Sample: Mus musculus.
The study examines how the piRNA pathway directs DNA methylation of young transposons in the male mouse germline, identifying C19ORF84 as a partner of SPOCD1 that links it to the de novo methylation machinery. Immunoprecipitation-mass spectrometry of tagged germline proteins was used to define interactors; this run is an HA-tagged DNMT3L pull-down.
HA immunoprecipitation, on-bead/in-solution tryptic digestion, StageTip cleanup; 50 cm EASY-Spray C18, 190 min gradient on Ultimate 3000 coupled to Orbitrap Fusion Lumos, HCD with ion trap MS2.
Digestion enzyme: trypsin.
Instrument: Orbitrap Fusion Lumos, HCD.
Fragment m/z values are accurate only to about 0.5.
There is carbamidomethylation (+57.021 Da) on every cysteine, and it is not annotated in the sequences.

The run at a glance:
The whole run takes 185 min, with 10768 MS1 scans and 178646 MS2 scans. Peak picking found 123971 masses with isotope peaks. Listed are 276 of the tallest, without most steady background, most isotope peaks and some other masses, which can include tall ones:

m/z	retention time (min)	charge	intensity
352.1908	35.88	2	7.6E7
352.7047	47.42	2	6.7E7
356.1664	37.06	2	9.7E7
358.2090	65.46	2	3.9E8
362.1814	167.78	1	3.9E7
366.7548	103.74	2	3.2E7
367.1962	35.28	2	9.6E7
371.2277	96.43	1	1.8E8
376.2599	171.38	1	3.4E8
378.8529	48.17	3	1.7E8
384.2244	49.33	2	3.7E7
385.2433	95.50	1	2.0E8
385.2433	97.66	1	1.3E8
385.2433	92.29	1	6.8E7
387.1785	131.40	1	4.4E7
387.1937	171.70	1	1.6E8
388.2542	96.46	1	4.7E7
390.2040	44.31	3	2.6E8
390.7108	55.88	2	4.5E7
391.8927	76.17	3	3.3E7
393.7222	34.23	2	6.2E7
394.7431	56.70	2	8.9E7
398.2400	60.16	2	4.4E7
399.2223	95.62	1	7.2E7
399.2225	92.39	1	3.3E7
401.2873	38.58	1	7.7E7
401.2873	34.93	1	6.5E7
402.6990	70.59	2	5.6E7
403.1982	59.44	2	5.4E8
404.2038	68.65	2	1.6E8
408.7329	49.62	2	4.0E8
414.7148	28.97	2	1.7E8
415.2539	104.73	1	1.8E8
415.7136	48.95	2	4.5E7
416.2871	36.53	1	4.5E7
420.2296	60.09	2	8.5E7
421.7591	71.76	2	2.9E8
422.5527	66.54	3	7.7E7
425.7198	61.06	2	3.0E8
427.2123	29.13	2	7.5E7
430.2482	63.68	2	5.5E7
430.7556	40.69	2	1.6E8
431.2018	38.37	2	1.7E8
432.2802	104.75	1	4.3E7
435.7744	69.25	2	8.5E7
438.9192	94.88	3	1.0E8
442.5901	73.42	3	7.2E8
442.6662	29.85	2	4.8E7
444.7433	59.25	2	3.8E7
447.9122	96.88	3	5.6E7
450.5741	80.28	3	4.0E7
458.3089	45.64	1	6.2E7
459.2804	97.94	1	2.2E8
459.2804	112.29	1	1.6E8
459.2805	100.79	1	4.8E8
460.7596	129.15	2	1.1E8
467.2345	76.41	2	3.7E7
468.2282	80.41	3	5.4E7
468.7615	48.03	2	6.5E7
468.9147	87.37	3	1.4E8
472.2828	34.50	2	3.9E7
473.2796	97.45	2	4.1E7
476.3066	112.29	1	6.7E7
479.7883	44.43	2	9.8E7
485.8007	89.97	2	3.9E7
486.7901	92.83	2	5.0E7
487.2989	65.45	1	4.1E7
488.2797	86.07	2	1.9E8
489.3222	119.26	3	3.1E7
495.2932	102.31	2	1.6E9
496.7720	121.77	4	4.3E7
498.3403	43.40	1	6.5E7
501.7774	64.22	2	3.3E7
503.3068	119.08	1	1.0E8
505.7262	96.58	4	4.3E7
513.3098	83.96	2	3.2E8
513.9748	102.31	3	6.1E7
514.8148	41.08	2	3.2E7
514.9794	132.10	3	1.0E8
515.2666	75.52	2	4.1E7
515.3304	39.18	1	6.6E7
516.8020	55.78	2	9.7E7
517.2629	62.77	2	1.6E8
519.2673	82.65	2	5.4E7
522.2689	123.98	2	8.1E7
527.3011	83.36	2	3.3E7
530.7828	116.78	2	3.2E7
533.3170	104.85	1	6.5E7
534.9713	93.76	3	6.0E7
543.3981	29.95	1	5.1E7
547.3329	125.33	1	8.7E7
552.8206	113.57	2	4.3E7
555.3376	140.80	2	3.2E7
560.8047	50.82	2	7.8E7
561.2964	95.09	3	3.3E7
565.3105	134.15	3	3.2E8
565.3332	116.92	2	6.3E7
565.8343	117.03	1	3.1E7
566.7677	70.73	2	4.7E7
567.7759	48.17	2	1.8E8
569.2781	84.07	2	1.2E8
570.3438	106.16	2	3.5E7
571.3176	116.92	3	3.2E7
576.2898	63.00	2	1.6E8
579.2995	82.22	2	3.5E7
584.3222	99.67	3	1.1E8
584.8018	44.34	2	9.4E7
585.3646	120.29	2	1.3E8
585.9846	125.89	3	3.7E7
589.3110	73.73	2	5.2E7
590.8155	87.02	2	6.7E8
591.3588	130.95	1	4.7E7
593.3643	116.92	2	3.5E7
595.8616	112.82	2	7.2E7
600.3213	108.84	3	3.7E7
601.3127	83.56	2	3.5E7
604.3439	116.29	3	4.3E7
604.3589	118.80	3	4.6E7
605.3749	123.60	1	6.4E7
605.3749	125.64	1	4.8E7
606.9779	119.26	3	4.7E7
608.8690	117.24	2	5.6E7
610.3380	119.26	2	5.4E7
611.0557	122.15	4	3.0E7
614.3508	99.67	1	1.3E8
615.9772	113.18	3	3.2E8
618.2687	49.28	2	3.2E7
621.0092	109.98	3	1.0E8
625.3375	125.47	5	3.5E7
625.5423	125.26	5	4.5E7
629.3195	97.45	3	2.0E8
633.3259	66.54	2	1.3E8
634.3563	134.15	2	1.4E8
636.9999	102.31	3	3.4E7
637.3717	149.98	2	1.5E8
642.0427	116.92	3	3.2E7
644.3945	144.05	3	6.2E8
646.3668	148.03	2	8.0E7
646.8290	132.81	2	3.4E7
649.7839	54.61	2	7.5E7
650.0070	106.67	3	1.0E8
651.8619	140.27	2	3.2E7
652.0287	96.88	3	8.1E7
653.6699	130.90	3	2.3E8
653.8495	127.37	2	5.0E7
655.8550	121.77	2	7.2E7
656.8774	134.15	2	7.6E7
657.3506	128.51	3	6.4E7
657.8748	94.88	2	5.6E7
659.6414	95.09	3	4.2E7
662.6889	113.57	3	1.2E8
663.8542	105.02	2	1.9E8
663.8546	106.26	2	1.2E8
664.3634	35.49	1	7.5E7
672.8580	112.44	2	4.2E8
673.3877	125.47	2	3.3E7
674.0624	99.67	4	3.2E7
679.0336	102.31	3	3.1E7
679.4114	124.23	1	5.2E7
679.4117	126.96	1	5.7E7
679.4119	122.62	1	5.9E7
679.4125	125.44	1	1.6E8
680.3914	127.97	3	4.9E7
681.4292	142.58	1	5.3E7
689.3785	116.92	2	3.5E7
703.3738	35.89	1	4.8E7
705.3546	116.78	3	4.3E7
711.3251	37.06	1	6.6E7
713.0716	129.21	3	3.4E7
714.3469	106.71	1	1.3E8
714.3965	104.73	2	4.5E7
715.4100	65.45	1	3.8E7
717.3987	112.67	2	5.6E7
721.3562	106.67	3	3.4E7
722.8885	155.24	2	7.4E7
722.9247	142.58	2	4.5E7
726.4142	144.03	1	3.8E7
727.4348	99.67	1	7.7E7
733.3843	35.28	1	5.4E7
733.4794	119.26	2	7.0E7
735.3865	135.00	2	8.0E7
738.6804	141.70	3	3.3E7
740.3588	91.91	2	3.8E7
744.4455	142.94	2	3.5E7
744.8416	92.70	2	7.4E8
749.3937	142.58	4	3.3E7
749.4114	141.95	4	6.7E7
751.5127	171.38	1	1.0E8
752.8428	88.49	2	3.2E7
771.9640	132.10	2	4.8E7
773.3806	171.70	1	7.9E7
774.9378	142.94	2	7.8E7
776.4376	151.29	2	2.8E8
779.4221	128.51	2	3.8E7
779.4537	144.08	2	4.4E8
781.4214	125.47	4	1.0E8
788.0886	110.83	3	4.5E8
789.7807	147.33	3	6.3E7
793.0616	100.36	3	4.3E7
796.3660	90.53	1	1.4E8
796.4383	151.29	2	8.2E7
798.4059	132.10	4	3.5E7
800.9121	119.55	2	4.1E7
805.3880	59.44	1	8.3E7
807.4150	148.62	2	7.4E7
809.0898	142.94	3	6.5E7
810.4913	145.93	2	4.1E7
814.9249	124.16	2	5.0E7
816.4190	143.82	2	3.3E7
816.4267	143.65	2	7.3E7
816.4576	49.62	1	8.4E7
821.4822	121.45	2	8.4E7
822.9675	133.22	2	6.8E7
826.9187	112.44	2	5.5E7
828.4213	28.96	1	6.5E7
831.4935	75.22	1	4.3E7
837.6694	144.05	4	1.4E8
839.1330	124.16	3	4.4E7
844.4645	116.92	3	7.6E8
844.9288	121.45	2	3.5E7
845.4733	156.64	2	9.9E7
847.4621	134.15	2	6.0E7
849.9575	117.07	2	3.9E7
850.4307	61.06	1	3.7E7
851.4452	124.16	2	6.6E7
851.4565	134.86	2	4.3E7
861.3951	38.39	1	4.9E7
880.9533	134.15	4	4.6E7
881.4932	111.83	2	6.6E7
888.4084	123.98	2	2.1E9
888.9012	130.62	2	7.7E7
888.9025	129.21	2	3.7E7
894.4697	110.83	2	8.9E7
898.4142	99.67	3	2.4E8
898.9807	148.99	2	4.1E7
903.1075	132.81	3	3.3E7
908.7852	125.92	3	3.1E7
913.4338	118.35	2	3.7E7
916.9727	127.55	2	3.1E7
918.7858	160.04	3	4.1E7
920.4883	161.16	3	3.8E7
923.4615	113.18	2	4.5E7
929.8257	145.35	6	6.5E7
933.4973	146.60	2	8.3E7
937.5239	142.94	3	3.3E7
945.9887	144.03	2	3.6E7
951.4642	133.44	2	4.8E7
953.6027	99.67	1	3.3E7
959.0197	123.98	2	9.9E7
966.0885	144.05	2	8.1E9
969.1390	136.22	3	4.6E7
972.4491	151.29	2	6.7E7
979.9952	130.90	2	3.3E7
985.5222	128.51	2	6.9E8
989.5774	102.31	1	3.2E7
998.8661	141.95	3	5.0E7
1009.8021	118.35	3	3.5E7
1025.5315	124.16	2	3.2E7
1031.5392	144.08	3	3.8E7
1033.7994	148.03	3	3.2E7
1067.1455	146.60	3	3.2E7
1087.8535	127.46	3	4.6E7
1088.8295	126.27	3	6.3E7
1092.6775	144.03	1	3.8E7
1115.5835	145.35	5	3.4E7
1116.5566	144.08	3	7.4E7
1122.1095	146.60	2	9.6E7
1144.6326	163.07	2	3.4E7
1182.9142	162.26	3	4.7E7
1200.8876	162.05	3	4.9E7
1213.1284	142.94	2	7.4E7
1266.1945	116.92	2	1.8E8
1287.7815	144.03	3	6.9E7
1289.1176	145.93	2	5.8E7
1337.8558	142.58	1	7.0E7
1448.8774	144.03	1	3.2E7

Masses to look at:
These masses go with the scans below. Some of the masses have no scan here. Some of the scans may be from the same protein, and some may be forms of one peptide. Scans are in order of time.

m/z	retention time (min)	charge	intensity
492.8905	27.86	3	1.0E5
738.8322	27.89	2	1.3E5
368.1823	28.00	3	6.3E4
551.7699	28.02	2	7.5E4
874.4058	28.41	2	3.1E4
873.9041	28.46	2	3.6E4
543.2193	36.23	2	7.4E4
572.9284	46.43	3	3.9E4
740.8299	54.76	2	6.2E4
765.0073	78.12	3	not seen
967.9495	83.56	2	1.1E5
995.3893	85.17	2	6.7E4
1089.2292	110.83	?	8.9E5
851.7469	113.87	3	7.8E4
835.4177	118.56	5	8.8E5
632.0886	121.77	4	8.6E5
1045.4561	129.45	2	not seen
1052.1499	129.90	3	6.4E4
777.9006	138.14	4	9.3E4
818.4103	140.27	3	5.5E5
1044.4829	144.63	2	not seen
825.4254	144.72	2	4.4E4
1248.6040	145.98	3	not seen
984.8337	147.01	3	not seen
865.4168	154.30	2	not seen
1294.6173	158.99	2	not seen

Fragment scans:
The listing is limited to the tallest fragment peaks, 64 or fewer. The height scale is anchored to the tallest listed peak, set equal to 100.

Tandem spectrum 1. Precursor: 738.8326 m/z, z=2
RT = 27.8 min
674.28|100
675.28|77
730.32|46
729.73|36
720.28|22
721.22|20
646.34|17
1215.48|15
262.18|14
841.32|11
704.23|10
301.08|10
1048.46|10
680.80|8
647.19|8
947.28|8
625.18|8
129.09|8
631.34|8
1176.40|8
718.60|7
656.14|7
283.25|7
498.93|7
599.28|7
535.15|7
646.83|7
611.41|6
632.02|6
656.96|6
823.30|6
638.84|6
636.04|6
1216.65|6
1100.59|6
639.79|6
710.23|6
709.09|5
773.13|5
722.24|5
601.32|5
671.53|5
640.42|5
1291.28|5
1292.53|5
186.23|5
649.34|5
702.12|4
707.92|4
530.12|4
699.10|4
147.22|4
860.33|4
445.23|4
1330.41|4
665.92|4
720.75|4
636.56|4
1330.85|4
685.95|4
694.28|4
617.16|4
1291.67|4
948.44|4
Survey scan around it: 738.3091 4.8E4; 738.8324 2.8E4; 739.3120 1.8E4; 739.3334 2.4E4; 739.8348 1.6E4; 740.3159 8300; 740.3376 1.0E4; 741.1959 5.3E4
Annotation:
729.73: parent-H2O^2
646.34: y12^2
1215.48: b12
262.18: y2
841.32: b8
704.23: b7
301.08: b3
1048.46: y10
947.28: y9
129.09: y1-H2O
1176.40: y11
599.28: b6-H2O
535.15: y5
823.30: b8-H2O
1216.65: b12 iso1
1100.59: b11
710.23: y13^2
530.12: b5
860.33: y8
1330.41: b13
617.16: b6
948.44: y9 iso1
ID: GKDQTSSHTSADDK (very high)

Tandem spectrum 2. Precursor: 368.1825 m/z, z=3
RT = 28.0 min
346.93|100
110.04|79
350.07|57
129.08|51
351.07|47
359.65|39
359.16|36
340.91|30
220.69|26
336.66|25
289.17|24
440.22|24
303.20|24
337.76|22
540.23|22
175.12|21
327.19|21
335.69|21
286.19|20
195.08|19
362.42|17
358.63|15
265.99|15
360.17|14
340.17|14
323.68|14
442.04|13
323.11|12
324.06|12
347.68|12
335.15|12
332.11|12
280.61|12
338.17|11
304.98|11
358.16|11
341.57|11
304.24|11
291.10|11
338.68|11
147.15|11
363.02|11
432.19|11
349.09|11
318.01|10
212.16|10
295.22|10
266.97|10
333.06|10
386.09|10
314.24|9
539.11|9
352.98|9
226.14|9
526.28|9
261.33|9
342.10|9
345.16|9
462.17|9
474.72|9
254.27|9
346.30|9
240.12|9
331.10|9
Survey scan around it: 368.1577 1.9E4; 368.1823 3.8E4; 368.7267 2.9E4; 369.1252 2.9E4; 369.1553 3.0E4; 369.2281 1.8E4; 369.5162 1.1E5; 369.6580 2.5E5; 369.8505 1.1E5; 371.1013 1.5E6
Annotation:
110.04: immonium H
289.17: y4^2
440.22: y3
303.20: y2
175.12: y1
265.99: b2
332.11: b5^2
526.28: b4
ID: HQM[+15.9949]IHHQR (high)

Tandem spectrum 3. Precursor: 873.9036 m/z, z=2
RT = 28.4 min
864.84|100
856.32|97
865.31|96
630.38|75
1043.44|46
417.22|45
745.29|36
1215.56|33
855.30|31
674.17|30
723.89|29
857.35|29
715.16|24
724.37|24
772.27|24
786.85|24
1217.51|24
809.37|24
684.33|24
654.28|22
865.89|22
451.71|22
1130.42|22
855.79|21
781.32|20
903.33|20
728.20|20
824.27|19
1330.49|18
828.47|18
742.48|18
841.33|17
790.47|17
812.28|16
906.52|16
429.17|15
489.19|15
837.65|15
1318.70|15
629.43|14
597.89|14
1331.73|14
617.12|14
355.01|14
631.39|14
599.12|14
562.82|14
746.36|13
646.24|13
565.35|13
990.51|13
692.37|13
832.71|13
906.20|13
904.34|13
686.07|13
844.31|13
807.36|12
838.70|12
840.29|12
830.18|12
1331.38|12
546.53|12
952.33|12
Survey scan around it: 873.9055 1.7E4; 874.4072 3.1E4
Against scan 1, the neutral mass is about 270.14 Da heavier. Shared peaks include scan 1's b6, b8, b12 and b13. Moved by the same mass, divided by the ion's charge: that scan's y8 to 1130.42 (y10 here), y9 to 1217.51 (y11 here), y10 to 1318.70 (y12 here), y12^2 to 781.32 (y14^2 here).
Annotation:
864.84: parent-H2O^2
1043.44: y9
417.22: y3
1215.56: b12
723.89: y13^2
1217.51: y11
1130.42: y10
781.32: y14^2
824.27: b8-NH3
1330.49: b13
841.33: b8
906.52: y8
429.17: b4
1318.70: y12
617.12: b6
1331.38: b13 iso1
ID: GKDQTSSHTSADDKNR (very high)

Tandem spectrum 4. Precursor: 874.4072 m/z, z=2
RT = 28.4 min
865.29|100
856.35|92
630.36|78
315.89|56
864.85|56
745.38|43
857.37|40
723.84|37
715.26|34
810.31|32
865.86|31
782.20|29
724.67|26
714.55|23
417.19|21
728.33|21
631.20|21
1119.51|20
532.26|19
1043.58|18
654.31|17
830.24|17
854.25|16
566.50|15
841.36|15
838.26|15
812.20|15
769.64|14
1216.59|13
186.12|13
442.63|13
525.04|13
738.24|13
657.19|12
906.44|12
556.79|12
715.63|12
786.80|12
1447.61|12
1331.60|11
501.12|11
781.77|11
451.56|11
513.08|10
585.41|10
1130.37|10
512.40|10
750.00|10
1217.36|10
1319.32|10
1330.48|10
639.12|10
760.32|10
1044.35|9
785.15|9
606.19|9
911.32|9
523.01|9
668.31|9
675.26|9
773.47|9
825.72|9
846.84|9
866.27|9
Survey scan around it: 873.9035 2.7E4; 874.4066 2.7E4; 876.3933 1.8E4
Annotation:
865.29: parent-H2O^2
630.36: y5-NH3
723.84: y13^2
417.19: y3
631.20: y5-NH3 iso1
532.26: y4
1043.58: y9
841.36: b8
186.12: b2
906.44: y8
513.08: b5-NH3
1130.37: y10
512.40: b5-H2O
1330.48: b13
ID: GKDQTSSHTSADDKNR isolated at M+1 (very high)

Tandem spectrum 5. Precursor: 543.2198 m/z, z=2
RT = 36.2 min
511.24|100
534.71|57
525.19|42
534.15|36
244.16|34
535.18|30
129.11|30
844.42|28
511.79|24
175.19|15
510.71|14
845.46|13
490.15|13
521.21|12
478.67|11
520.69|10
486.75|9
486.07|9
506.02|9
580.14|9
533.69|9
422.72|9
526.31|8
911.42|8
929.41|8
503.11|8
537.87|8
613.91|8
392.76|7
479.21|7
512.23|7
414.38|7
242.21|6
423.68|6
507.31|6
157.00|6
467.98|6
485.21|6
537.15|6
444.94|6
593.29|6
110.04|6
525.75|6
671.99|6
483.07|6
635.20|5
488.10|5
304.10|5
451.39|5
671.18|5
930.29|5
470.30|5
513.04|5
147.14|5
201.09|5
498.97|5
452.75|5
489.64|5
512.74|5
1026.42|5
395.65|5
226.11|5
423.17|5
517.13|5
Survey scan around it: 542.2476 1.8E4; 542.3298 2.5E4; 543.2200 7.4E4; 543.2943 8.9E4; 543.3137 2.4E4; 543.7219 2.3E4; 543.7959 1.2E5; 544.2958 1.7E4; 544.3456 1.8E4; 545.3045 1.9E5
Annotation:
534.15: parent-H2O^2
175.19: y1
478.67: y7-H2O^2
506.02: b4
580.14: y4
911.42: b7
157.00: y1-H2O
110.04: immonium H
635.20: b5
304.10: y2
ID: [-17.0265]-QQEHEM[+15.9949]ER (high)

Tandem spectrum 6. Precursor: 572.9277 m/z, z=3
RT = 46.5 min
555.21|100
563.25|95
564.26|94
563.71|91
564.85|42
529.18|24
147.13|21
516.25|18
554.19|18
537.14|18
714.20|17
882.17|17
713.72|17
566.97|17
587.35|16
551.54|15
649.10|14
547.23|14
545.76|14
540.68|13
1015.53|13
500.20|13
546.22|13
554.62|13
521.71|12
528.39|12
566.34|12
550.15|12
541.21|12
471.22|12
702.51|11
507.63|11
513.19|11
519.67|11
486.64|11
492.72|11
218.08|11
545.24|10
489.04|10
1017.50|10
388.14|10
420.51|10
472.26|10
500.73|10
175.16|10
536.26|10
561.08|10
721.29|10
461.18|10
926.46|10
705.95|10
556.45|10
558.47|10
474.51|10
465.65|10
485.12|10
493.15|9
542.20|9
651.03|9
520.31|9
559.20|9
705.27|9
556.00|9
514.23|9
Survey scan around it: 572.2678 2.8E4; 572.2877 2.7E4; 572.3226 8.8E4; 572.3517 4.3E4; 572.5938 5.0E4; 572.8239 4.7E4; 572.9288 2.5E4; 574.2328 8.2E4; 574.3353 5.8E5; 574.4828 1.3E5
Annotation:
147.13: y1
516.25: y4
714.20: y12^2
587.35: y5
388.14: y3
721.29: b12^2
ID: ECTDHQETQAQLQK isolated at M+1 (very high)

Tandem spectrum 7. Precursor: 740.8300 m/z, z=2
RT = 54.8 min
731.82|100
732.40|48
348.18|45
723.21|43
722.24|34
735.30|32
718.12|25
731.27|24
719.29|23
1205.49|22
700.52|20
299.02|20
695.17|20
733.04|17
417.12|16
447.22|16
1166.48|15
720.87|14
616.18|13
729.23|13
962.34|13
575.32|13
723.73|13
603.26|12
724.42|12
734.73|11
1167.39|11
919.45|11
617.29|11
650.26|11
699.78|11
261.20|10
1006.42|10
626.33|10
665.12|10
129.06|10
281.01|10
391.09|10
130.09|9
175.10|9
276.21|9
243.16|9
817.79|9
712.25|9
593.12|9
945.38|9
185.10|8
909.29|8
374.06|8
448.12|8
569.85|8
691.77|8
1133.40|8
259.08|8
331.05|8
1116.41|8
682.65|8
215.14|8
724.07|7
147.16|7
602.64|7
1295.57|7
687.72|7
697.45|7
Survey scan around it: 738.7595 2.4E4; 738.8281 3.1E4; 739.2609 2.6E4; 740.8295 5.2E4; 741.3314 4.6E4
Annotation:
731.82: parent-H2O^2
348.18: y3
735.30: y6
1205.49: y10
447.22: y4
616.18: b5-NH3
729.23: b6-NH3
962.34: y8
575.32: y5
603.26: y10^2
261.20: y2
129.06: y1-H2O
391.09: b3
276.21: b2
243.16: y2-H2O
945.38: y8-NH3
374.06: b3-NH3
1133.40: b9
259.08: b2-NH3
331.05: y3-NH3
1116.41: b9-NH3
147.16: y1
ID: QM[+15.9949]DQNLCQVSNK (very high)

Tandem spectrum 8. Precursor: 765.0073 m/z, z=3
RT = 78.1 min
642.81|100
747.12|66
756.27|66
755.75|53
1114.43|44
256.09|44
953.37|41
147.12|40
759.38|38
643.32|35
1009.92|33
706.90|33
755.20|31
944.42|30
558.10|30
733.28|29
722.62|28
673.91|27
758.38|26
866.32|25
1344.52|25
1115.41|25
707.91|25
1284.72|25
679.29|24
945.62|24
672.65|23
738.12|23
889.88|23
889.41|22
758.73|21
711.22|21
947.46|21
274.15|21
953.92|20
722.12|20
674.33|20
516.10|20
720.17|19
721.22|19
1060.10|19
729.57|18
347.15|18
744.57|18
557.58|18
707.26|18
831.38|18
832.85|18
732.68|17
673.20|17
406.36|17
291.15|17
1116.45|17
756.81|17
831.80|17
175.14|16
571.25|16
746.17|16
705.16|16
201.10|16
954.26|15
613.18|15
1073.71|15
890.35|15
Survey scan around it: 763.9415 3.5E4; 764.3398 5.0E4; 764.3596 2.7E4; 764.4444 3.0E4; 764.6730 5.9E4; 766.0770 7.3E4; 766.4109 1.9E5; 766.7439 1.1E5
Annotation:
1114.43: y10
256.09: b3-H2O
953.37: y17^2
147.12: a2
1009.92: y18^2
558.10: y10^2
722.62: y13^2
758.38: parent-H2O^3
1344.52: y12
1115.41: y10 iso1
672.65: y12^2
947.46: b9
274.15: b3
406.36: y4
831.80: y15^2
175.14: y1 or b2
ID: SSVLQDAM[+15.9949]VTEPDACQHSSGR isolated at M+2 (moderate)

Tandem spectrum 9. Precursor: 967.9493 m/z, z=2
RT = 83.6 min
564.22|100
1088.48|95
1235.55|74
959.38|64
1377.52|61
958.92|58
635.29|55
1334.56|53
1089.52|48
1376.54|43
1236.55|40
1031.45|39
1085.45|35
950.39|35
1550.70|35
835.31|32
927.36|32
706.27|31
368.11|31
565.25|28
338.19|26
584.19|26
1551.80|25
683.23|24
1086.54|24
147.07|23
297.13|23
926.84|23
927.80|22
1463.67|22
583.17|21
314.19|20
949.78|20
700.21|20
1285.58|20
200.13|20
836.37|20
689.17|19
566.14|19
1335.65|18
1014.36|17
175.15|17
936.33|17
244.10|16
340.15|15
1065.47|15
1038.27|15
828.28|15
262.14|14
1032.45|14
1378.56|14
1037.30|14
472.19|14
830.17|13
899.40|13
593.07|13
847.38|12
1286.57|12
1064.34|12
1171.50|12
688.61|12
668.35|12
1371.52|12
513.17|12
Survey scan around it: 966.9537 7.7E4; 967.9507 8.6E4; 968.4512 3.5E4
Annotation:
1088.48: b11-H2O
959.38: parent-NH3^2
958.92: parent-H2O^2
1089.52: b11-H2O iso1
1085.45: y11
1086.54: y11 iso1
1285.58: y13
1014.36: y10
175.15: y1
828.28: y8
472.19: y4
899.40: y9
593.07: y12^2
1286.57: y13 iso1
ID: SAM[+15.9949]EDVTVADASPATAEPR isolated at M+1 (low)

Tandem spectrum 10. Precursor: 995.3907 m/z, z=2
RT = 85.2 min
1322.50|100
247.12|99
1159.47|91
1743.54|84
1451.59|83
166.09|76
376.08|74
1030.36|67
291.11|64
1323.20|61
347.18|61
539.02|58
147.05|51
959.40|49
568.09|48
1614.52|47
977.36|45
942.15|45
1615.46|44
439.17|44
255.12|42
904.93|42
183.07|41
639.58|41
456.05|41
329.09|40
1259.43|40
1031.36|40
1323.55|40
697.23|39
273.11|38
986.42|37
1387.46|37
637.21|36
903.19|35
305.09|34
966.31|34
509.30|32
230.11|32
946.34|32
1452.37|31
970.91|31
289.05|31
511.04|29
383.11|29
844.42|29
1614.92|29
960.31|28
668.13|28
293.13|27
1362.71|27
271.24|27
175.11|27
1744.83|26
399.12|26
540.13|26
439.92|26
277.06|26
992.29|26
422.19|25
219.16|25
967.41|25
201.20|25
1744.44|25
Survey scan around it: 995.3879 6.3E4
Annotation:
1322.50: y10
247.12: b2
1159.47: y9
1743.54: y13
1451.59: y11
376.08: b3
1030.36: y8
539.02: b4
959.40: y7
568.09: y4
1614.52: y12
439.17: y3
697.23: y5
986.42: parent-H2O^2
511.04: a4
844.42: y6
668.13: b5
175.11: y1
540.13: b4 iso1
422.19: y3-NH3
219.16: a2
1744.44: y13 iso1
ID: VM[+15.9949]EYEYEADM[+15.9949]EETYR (very high)

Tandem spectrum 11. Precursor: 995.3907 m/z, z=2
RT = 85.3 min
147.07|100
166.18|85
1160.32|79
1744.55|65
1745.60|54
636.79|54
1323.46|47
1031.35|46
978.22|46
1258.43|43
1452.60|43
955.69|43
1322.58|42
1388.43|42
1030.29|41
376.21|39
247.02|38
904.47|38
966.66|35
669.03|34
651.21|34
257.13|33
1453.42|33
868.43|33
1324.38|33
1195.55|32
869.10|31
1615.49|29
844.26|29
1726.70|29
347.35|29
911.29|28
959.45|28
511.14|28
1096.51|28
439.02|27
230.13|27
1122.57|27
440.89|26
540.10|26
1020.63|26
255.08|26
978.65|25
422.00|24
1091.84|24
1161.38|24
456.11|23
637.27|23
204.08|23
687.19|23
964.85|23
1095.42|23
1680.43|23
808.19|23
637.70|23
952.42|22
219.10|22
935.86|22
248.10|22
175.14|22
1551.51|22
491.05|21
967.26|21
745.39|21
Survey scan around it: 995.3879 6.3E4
Same precursor as scan 10 and at about the same time. Shared peaks include scan 10's b2, b3, y1, y3, y6, y7, y8 and y10.
Annotation:
1031.35: b8
1322.58: y10
1030.29: y8
376.21: b3
247.02: b2
844.26: y6
1726.70: y13-NH3
959.45: y7
511.14: a4
439.02: y3
808.19: y12^2
219.10: a2
175.14: y1
1551.51: b12
ID: VM[+15.9949]EYEYEADM[+15.9949]EETYR (very high)

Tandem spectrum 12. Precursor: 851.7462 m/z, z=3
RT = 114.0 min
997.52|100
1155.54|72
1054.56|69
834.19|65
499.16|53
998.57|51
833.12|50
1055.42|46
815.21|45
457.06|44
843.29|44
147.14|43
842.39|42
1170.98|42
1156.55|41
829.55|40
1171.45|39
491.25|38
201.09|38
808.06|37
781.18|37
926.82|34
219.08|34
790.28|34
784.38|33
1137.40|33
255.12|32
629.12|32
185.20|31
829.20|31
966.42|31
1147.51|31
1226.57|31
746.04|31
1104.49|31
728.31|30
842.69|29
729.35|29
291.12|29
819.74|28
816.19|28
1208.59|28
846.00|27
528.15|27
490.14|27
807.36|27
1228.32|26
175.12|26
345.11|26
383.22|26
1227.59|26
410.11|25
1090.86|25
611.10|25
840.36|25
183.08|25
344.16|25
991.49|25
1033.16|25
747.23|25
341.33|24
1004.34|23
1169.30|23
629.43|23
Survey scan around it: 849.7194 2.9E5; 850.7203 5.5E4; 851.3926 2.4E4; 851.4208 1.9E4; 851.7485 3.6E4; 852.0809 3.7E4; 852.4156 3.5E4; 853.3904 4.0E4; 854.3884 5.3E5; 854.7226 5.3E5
Annotation:
997.52: y9
1155.54: y11
1054.56: y10
998.57: y9 iso1
1055.42: y10 iso1
457.06: b4
1156.55: y11 iso1
829.55: y7
926.82: y18^2
629.12: y5
1226.57: y12 or y23^2
728.31: y6
1208.59: y12-H2O
846.00: parent-H2O^3
175.12: y1
344.16: b3
1004.34: b9-H2O
1169.30: b10
ID: TNQLEDTYGM[+15.9949]SAATGPATVVQNLR (very high)

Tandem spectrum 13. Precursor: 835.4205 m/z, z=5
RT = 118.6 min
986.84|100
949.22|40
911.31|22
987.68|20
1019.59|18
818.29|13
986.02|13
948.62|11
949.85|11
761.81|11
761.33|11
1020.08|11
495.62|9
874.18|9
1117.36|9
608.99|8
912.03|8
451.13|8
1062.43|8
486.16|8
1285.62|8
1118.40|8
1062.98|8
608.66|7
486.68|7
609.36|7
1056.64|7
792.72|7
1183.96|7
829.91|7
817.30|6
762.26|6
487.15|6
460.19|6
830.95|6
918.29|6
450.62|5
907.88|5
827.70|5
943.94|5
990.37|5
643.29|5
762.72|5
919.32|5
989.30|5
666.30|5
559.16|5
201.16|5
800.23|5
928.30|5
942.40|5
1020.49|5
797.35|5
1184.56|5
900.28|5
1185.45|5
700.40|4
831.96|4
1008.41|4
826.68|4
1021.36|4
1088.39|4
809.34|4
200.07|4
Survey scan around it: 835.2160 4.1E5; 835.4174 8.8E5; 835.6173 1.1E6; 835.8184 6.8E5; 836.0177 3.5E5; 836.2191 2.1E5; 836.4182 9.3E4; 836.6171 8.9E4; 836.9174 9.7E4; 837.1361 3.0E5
Annotation: no assignments
ID: unknown

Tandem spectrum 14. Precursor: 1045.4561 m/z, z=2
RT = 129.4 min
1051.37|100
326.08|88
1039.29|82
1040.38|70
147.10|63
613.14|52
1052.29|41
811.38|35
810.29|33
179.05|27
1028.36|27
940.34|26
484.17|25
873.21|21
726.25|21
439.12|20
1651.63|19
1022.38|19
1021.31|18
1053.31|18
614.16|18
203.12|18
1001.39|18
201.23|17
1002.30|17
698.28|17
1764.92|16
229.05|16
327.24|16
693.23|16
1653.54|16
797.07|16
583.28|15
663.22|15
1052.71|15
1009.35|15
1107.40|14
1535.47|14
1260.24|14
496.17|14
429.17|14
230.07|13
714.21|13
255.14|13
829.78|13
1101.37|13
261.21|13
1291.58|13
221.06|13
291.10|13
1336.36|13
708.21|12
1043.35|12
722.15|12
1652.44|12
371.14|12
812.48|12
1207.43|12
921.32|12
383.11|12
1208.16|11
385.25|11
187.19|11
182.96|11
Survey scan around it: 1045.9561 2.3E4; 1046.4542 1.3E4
Annotation:
1051.37: y9
326.08: y2
1039.29: b11
1052.29: y9 iso1
811.38: b9
179.05: y1
940.34: b10
439.12: y3
1651.63: b17
1022.38: b11-NH3
1021.31: b11-H2O
230.07: b2
1652.44: b17 iso1
812.48: b9 iso1
1207.43: b13
ID: TQPGDGPASEVPAEGEEIFC (very high)

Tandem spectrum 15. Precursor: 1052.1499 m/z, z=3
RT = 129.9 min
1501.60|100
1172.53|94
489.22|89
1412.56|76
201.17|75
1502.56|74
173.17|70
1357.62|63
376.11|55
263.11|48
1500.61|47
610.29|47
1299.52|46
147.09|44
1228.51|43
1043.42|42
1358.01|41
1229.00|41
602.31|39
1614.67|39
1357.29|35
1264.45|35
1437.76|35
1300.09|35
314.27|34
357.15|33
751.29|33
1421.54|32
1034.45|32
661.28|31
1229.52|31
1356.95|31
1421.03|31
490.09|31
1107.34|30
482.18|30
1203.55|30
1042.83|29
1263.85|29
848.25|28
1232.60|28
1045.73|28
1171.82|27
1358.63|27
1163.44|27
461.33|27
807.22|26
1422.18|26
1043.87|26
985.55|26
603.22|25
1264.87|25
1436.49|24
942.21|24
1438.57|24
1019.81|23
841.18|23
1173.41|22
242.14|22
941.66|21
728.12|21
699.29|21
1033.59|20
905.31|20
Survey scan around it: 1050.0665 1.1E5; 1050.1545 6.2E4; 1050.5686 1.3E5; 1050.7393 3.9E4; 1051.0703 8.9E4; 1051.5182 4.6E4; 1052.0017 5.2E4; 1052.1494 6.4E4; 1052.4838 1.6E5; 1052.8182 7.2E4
Annotation:
201.17: b2
173.17: a2
1299.52: y22^2
147.09: y1
1228.51: y20^2
1043.42: y17^2
602.31: y10^2
1357.29: y23^2
1264.45: y21^2
314.27: b3
1421.54: y24^2
661.28: y5
1107.34: y18^2
1203.55: y10
1171.82: y19^2
1163.44: y19-H2O^2 or y19-NH3^2
941.66: b9
699.29: b7
905.31: y7 or y23^3
ID: SLLQDAAIEEVEM[+15.9949]EDFDANIEDQKEEK (very high)

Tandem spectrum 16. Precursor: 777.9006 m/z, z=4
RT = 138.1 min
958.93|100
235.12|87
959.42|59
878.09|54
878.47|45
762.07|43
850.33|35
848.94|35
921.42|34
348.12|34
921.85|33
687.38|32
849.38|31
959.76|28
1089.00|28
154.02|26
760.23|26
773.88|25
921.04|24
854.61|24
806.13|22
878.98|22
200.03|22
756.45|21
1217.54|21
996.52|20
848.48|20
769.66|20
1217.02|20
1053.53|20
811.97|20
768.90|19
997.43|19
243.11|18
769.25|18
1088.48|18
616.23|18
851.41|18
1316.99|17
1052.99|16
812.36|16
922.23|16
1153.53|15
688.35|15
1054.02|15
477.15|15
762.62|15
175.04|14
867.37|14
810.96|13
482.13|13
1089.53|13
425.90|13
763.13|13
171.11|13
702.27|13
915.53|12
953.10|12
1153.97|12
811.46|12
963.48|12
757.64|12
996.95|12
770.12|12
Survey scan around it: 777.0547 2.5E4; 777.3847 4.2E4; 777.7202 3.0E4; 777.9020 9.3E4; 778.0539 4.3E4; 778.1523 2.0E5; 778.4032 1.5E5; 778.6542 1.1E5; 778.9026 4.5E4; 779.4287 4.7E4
Annotation:
958.93: y25^3
235.12: b2
878.09: y23^3
850.33: y7
348.12: b3
687.38: y6
1089.00: y19^2
854.61: y22^3
1217.54: y21^2
996.52: y17^2
1053.53: y18^2
811.97: y21^3
769.25: y20^3
616.23: y5
851.41: y7 iso1
1316.99: y23^2
1153.53: y20^2
688.35: y6 iso1
477.15: b4
175.04: y1
867.37: y15^2
810.96: y14^2
425.90: y7^2
963.48: y8
ID: SM[+15.9949]LEAQQEALEELKLESAELYAEAIKR (very high)

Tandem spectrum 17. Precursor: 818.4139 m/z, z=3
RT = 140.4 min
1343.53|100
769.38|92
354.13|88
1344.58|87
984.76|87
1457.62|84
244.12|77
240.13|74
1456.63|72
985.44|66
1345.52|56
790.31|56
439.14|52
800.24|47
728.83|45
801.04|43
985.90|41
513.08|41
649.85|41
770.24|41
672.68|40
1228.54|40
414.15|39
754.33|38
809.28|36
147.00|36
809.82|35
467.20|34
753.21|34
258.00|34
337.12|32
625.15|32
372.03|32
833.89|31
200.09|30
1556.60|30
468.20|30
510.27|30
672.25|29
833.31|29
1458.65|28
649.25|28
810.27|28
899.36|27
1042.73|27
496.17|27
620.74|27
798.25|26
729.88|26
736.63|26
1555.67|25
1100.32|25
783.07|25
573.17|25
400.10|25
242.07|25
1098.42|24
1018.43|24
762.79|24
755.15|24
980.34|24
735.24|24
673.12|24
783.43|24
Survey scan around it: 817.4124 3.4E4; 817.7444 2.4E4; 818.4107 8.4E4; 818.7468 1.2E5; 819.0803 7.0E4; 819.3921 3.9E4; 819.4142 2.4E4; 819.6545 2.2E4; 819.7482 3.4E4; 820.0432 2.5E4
Annotation:
1343.53: y11
1344.58: y11 iso1
984.76: y17^2
244.12: y2
1456.63: y12
728.83: y12^2
672.68: y11^2
1228.54: y10
147.00: y1
258.00: b2
625.15: y5
372.03: b3
1556.60: y13 iso1
899.36: y15^2
1555.67: y13
1098.42: y19^2
980.34: b9-NH3
ID: EQNIGDIQVLN[+0.9840]GYFVHYFAPK (high)

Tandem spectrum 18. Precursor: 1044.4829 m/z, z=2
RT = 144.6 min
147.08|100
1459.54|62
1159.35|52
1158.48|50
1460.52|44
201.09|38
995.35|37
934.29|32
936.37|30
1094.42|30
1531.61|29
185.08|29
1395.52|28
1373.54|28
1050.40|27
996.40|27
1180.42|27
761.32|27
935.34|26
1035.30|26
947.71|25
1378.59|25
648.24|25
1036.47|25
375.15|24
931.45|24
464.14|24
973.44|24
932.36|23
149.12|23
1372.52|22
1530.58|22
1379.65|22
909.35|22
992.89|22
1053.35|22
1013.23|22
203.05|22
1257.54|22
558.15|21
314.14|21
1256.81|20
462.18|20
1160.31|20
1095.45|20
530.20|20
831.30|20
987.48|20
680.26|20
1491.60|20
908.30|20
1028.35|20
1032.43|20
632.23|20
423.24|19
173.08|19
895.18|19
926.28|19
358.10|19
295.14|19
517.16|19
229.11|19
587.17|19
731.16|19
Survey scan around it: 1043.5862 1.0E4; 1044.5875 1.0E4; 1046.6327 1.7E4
Annotation:
147.08: y1
1459.54: y12
1158.48: y9
1460.52: y12 iso1
201.09: b2
995.35: y8
996.40: y8 iso1
1180.42: b11
761.32: y6
1035.30: parent-H2O^2
648.24: y5
1372.52: y11
1530.58: y13
1257.54: y10
558.15: b5
314.14: b3
462.18: y4
530.20: a5
831.30: b8
908.30: y7
173.08: a2
229.11: y2-NH3
ID: AELDEASDVYSM[+15.9949]LWDTVK (very high)

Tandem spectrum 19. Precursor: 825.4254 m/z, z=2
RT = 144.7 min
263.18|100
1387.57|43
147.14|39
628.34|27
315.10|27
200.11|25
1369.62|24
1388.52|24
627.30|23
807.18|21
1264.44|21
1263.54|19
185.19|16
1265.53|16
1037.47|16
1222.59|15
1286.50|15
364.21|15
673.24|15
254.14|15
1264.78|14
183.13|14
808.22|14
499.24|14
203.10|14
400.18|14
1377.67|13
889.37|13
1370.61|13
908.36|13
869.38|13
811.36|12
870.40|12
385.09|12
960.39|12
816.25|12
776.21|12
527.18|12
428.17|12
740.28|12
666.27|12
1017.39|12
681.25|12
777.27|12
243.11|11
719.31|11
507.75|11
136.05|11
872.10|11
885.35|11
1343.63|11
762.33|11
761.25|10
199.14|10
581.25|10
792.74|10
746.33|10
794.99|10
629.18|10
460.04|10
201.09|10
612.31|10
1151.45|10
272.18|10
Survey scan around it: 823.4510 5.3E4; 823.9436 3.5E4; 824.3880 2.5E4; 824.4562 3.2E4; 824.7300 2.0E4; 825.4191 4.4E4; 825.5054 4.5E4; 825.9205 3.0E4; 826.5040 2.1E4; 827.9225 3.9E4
Annotation:
263.18: y2
1387.57: b12
315.10: b3
200.11: b2
1369.62: b12-H2O
1388.52: b12 iso1
1222.59: y10
1286.50: b11
364.21: y3
183.13: b2-NH3
499.24: b5
400.18: a4
889.37: b8
816.25: parent-H2O^2
428.17: b4
136.05: immonium Y
761.25: y6
612.31: b6
1151.45: y9
ID: AQDLALNYHFLTPF (high)

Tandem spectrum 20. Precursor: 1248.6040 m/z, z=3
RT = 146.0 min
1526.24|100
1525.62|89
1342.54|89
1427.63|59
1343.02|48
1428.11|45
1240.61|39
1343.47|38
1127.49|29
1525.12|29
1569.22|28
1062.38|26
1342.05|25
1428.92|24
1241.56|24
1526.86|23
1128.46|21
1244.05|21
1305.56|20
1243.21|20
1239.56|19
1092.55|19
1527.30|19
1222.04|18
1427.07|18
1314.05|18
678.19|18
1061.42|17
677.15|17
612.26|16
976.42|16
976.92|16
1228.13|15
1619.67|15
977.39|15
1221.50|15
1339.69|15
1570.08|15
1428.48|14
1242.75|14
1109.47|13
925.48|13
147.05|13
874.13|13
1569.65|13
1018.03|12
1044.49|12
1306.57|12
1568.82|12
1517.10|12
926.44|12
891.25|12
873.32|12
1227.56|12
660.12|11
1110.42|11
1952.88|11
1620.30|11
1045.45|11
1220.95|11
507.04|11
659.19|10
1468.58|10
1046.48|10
Annotation:
1525.62: y30^2
1342.54: y26^2
1427.63: y28^2
1240.61: y11
1127.49: y10
1569.22: y31^2
1241.56: y11 iso1
1128.46: y10 iso1
1092.55: y21^2
1314.05: y25^2
678.19: b7-NH3
1061.42: b11
677.15: b7-H2O
612.26: y5
976.42: y18^2
1619.67: y32^2
1339.69: y12
1109.47: y10-H2O
925.48: y8
147.05: y1
1044.49: b11-NH3
891.25: b9
873.32: b9-H2O
1110.42: y10-H2O iso1
1220.95: y23^2
507.04: b5
1468.58: y13
ID: TSM[+15.9949]GNTSPVGIGGEQEGSSPTATLEVLSDSLLHNVDK (high)

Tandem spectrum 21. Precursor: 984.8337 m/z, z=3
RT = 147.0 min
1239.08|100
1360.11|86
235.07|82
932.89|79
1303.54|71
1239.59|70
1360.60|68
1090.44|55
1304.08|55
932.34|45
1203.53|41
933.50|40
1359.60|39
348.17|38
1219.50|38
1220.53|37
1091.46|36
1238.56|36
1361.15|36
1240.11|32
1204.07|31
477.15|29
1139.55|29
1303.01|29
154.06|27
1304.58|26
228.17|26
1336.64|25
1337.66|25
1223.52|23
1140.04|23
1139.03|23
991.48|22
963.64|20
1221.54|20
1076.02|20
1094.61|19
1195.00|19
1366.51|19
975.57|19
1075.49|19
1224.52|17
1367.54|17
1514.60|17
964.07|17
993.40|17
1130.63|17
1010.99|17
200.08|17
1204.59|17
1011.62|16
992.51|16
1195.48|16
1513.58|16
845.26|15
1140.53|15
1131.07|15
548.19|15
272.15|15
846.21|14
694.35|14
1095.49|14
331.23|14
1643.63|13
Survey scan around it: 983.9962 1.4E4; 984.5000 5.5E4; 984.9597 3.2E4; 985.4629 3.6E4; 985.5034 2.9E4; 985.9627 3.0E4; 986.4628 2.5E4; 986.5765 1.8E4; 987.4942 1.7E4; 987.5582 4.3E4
Relative to scan 16, this peptide measures about 156.09 Da lighter. Shared peaks include that scan's b2, b3 and b4. Moved by the same mass, divided by the ion's charge: scan 16's y7 to 694.35 (y6 here), y19^2 to 1010.99 (y18^2 here), y20^2 to 1075.49 (y19^2 here), y21^2 to 1139.55 (y20^2 here), y23^2 to 1239.08 (y22^2 here).
Annotation:
1239.08: y22^2
1360.11: y24^2
235.07: b2
1303.54: y23^2
1203.53: y21^2
348.17: b3
477.15: b4
1139.55: y20^2
1336.64: y12
1337.66: y12 iso1
1223.52: y11
1094.61: y10
1075.49: y19^2
1224.52: y11 iso1
1010.99: y18^2
548.19: b5
694.35: y6
1095.49: y10 iso1
331.23: y3
ID: SM[+15.9949]LEAQQEALEELKLESAELYAEAIK (high)

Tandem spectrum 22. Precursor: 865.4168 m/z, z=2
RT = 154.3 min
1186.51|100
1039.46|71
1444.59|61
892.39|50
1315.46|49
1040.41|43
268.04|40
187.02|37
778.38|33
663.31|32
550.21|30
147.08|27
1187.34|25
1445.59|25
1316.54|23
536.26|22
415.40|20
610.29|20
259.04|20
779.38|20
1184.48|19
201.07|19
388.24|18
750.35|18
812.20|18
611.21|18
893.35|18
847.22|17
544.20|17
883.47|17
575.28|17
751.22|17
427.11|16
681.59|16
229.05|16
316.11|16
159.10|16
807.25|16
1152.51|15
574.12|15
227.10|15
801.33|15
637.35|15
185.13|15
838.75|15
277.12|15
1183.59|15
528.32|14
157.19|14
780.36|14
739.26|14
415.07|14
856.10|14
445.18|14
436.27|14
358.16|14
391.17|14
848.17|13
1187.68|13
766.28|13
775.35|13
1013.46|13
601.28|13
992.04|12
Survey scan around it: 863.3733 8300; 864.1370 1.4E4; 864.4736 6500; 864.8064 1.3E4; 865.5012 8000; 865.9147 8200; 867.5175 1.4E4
Annotation:
1186.51: y9
1039.46: y8
1444.59: y11
892.39: y7
1315.46: y10
1040.41: y8 iso1
268.04: b3-H2O
187.02: b2
778.38: y6
663.31: y5
550.21: y4
1187.34: y9 iso1
1445.59: y11 iso1
1316.54: y10 iso1
779.38: y6 iso1
893.35: y7 iso1
544.20: b5
159.10: a2
1152.51: a10
415.07: b4
436.27: y3
ID: VSVEEFFNDLNNFR (very high)

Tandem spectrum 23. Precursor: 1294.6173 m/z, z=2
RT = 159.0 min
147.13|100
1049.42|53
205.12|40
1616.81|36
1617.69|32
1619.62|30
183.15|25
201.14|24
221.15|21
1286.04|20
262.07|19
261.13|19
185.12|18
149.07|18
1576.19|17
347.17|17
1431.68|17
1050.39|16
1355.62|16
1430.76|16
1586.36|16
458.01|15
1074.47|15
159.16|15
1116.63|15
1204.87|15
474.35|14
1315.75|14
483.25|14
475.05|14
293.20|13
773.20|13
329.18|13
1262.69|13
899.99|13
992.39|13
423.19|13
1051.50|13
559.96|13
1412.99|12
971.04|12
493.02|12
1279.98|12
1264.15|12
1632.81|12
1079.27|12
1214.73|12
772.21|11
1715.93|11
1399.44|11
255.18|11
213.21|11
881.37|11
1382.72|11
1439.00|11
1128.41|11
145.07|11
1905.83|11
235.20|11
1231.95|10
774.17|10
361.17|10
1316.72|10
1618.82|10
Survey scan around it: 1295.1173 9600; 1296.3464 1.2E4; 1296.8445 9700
Annotation:
1616.81: y15
1617.69: y15 iso1
262.07: y2
1431.68: y13 iso1
1430.76: y13
474.35: y4
1315.75: y12
423.19: b3
1214.73: y11
772.21: b6
1715.93: y16
361.17: y3
1316.72: y12 iso1
ID: CYVDM[+15.9949]STVDADTVTELAQVIVSR (high)

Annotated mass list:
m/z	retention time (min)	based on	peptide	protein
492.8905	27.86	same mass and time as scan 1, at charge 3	GKDQTSSHTSADDK	Glyr1
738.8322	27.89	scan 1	GKDQTSSHTSADDK	Glyr1
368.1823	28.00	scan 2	HQM[+15.9949]IHHQR	Ylpm1
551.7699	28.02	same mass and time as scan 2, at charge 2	HQM[+15.9949]IHHQR	Ylpm1
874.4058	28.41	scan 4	GKDQTSSHTSADDKNR isolated at M+1	Glyr1
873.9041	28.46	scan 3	GKDQTSSHTSADDKNR	Glyr1
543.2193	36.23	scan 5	[-17.0265]-QQEHEM[+15.9949]ER	Mrpl40
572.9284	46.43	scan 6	ECTDHQETQAQLQK isolated at M+1	Diaph3
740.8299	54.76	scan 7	QM[+15.9949]DQNLCQVSNK	Akap13
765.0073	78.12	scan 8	SSVLQDAM[+15.9949]VTEPDACQHSSGR isolated at M+2 (uncertain)	Akap13, if the peptide is right
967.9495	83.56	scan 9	SAM[+15.9949]EDVTVADASPATAEPR isolated at M+1 (uncertain)	Akap13, if the peptide is right
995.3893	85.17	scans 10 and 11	VM[+15.9949]EYEYEADM[+15.9949]EETYR	Ylpm1
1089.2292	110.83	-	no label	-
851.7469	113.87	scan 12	TNQLEDTYGM[+15.9949]SAATGPATVVQNLR	Itih5
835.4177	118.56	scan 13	no label	-
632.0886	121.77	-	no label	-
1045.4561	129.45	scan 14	TQPGDGPASEVPAEGEEIFC	Akap13
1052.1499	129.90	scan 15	SLLQDAAIEEVEM[+15.9949]EDFDANIEDQKEEK	Ylpm1
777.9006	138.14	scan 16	SM[+15.9949]LEAQQEALEELKLESAELYAEAIKR	Mrpl40
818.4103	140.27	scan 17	EQNIGDIQVLN[+0.9840]GYFVHYFAPK	Itih5
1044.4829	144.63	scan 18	AELDEASDVYSM[+15.9949]LWDTVK	Diaph3
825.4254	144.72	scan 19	AQDLALNYHFLTPF	Itih5
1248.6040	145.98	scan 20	TSM[+15.9949]GNTSPVGIGGEQEGSSPTATLEVLSDSLLHNVDK	Akap13
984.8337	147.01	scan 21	SM[+15.9949]LEAQQEALEELKLESAELYAEAIK	Mrpl40
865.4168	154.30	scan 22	VSVEEFFNDLNNFR	Diaph3
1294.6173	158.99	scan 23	CYVDM[+15.9949]STVDADTVTELAQVIVSR	Glyr1

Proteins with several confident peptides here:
- Scans 1, 3, 4 and 23: 3 peptides of Cytokine-like nuclear factor N-PAC (Glyr1, Q922P9). These scans cover residues 95-110 and 349-371 of its 546 residues.
- Scans 2, 10, 11 and 15: 3 peptides of YLP motif-containing protein 1 (Ylpm1, Q9R0I7). These scans cover residues 126-133, 1136-1150 and 1241-1267 of its 1386 residues.
- Scans 5, 16 and 21: 3 peptides of Large ribosomal subunit protein mL40 (Mrpl40, Q9Z2Q5). These scans cover residues 126-133 and 138-164 of its 206 residues.
- Scans 6, 18 and 22: 3 peptides of Protein diaphanous homolog 3 (Diaph3, Q9Z207). These scans cover residues 391-408, 498-511 and 971-984 of its 1171 residues.
- Scans 7, 14 and 20: 3 peptides of A-kinase anchor protein 13 (Akap13, E9Q394). These scans cover residues 850-886, 2643-2654 and 2757-2776 of its 2776 residues. Scans 8 and 9 may belong here too.
- Scans 12, 17 and 19: 3 peptides of Inter-alpha-trypsin inhibitor heavy chain H5 (Itih5, Q8BJD1). These scans cover residues 267-287, 605-618 and 630-653 of its 952 residues.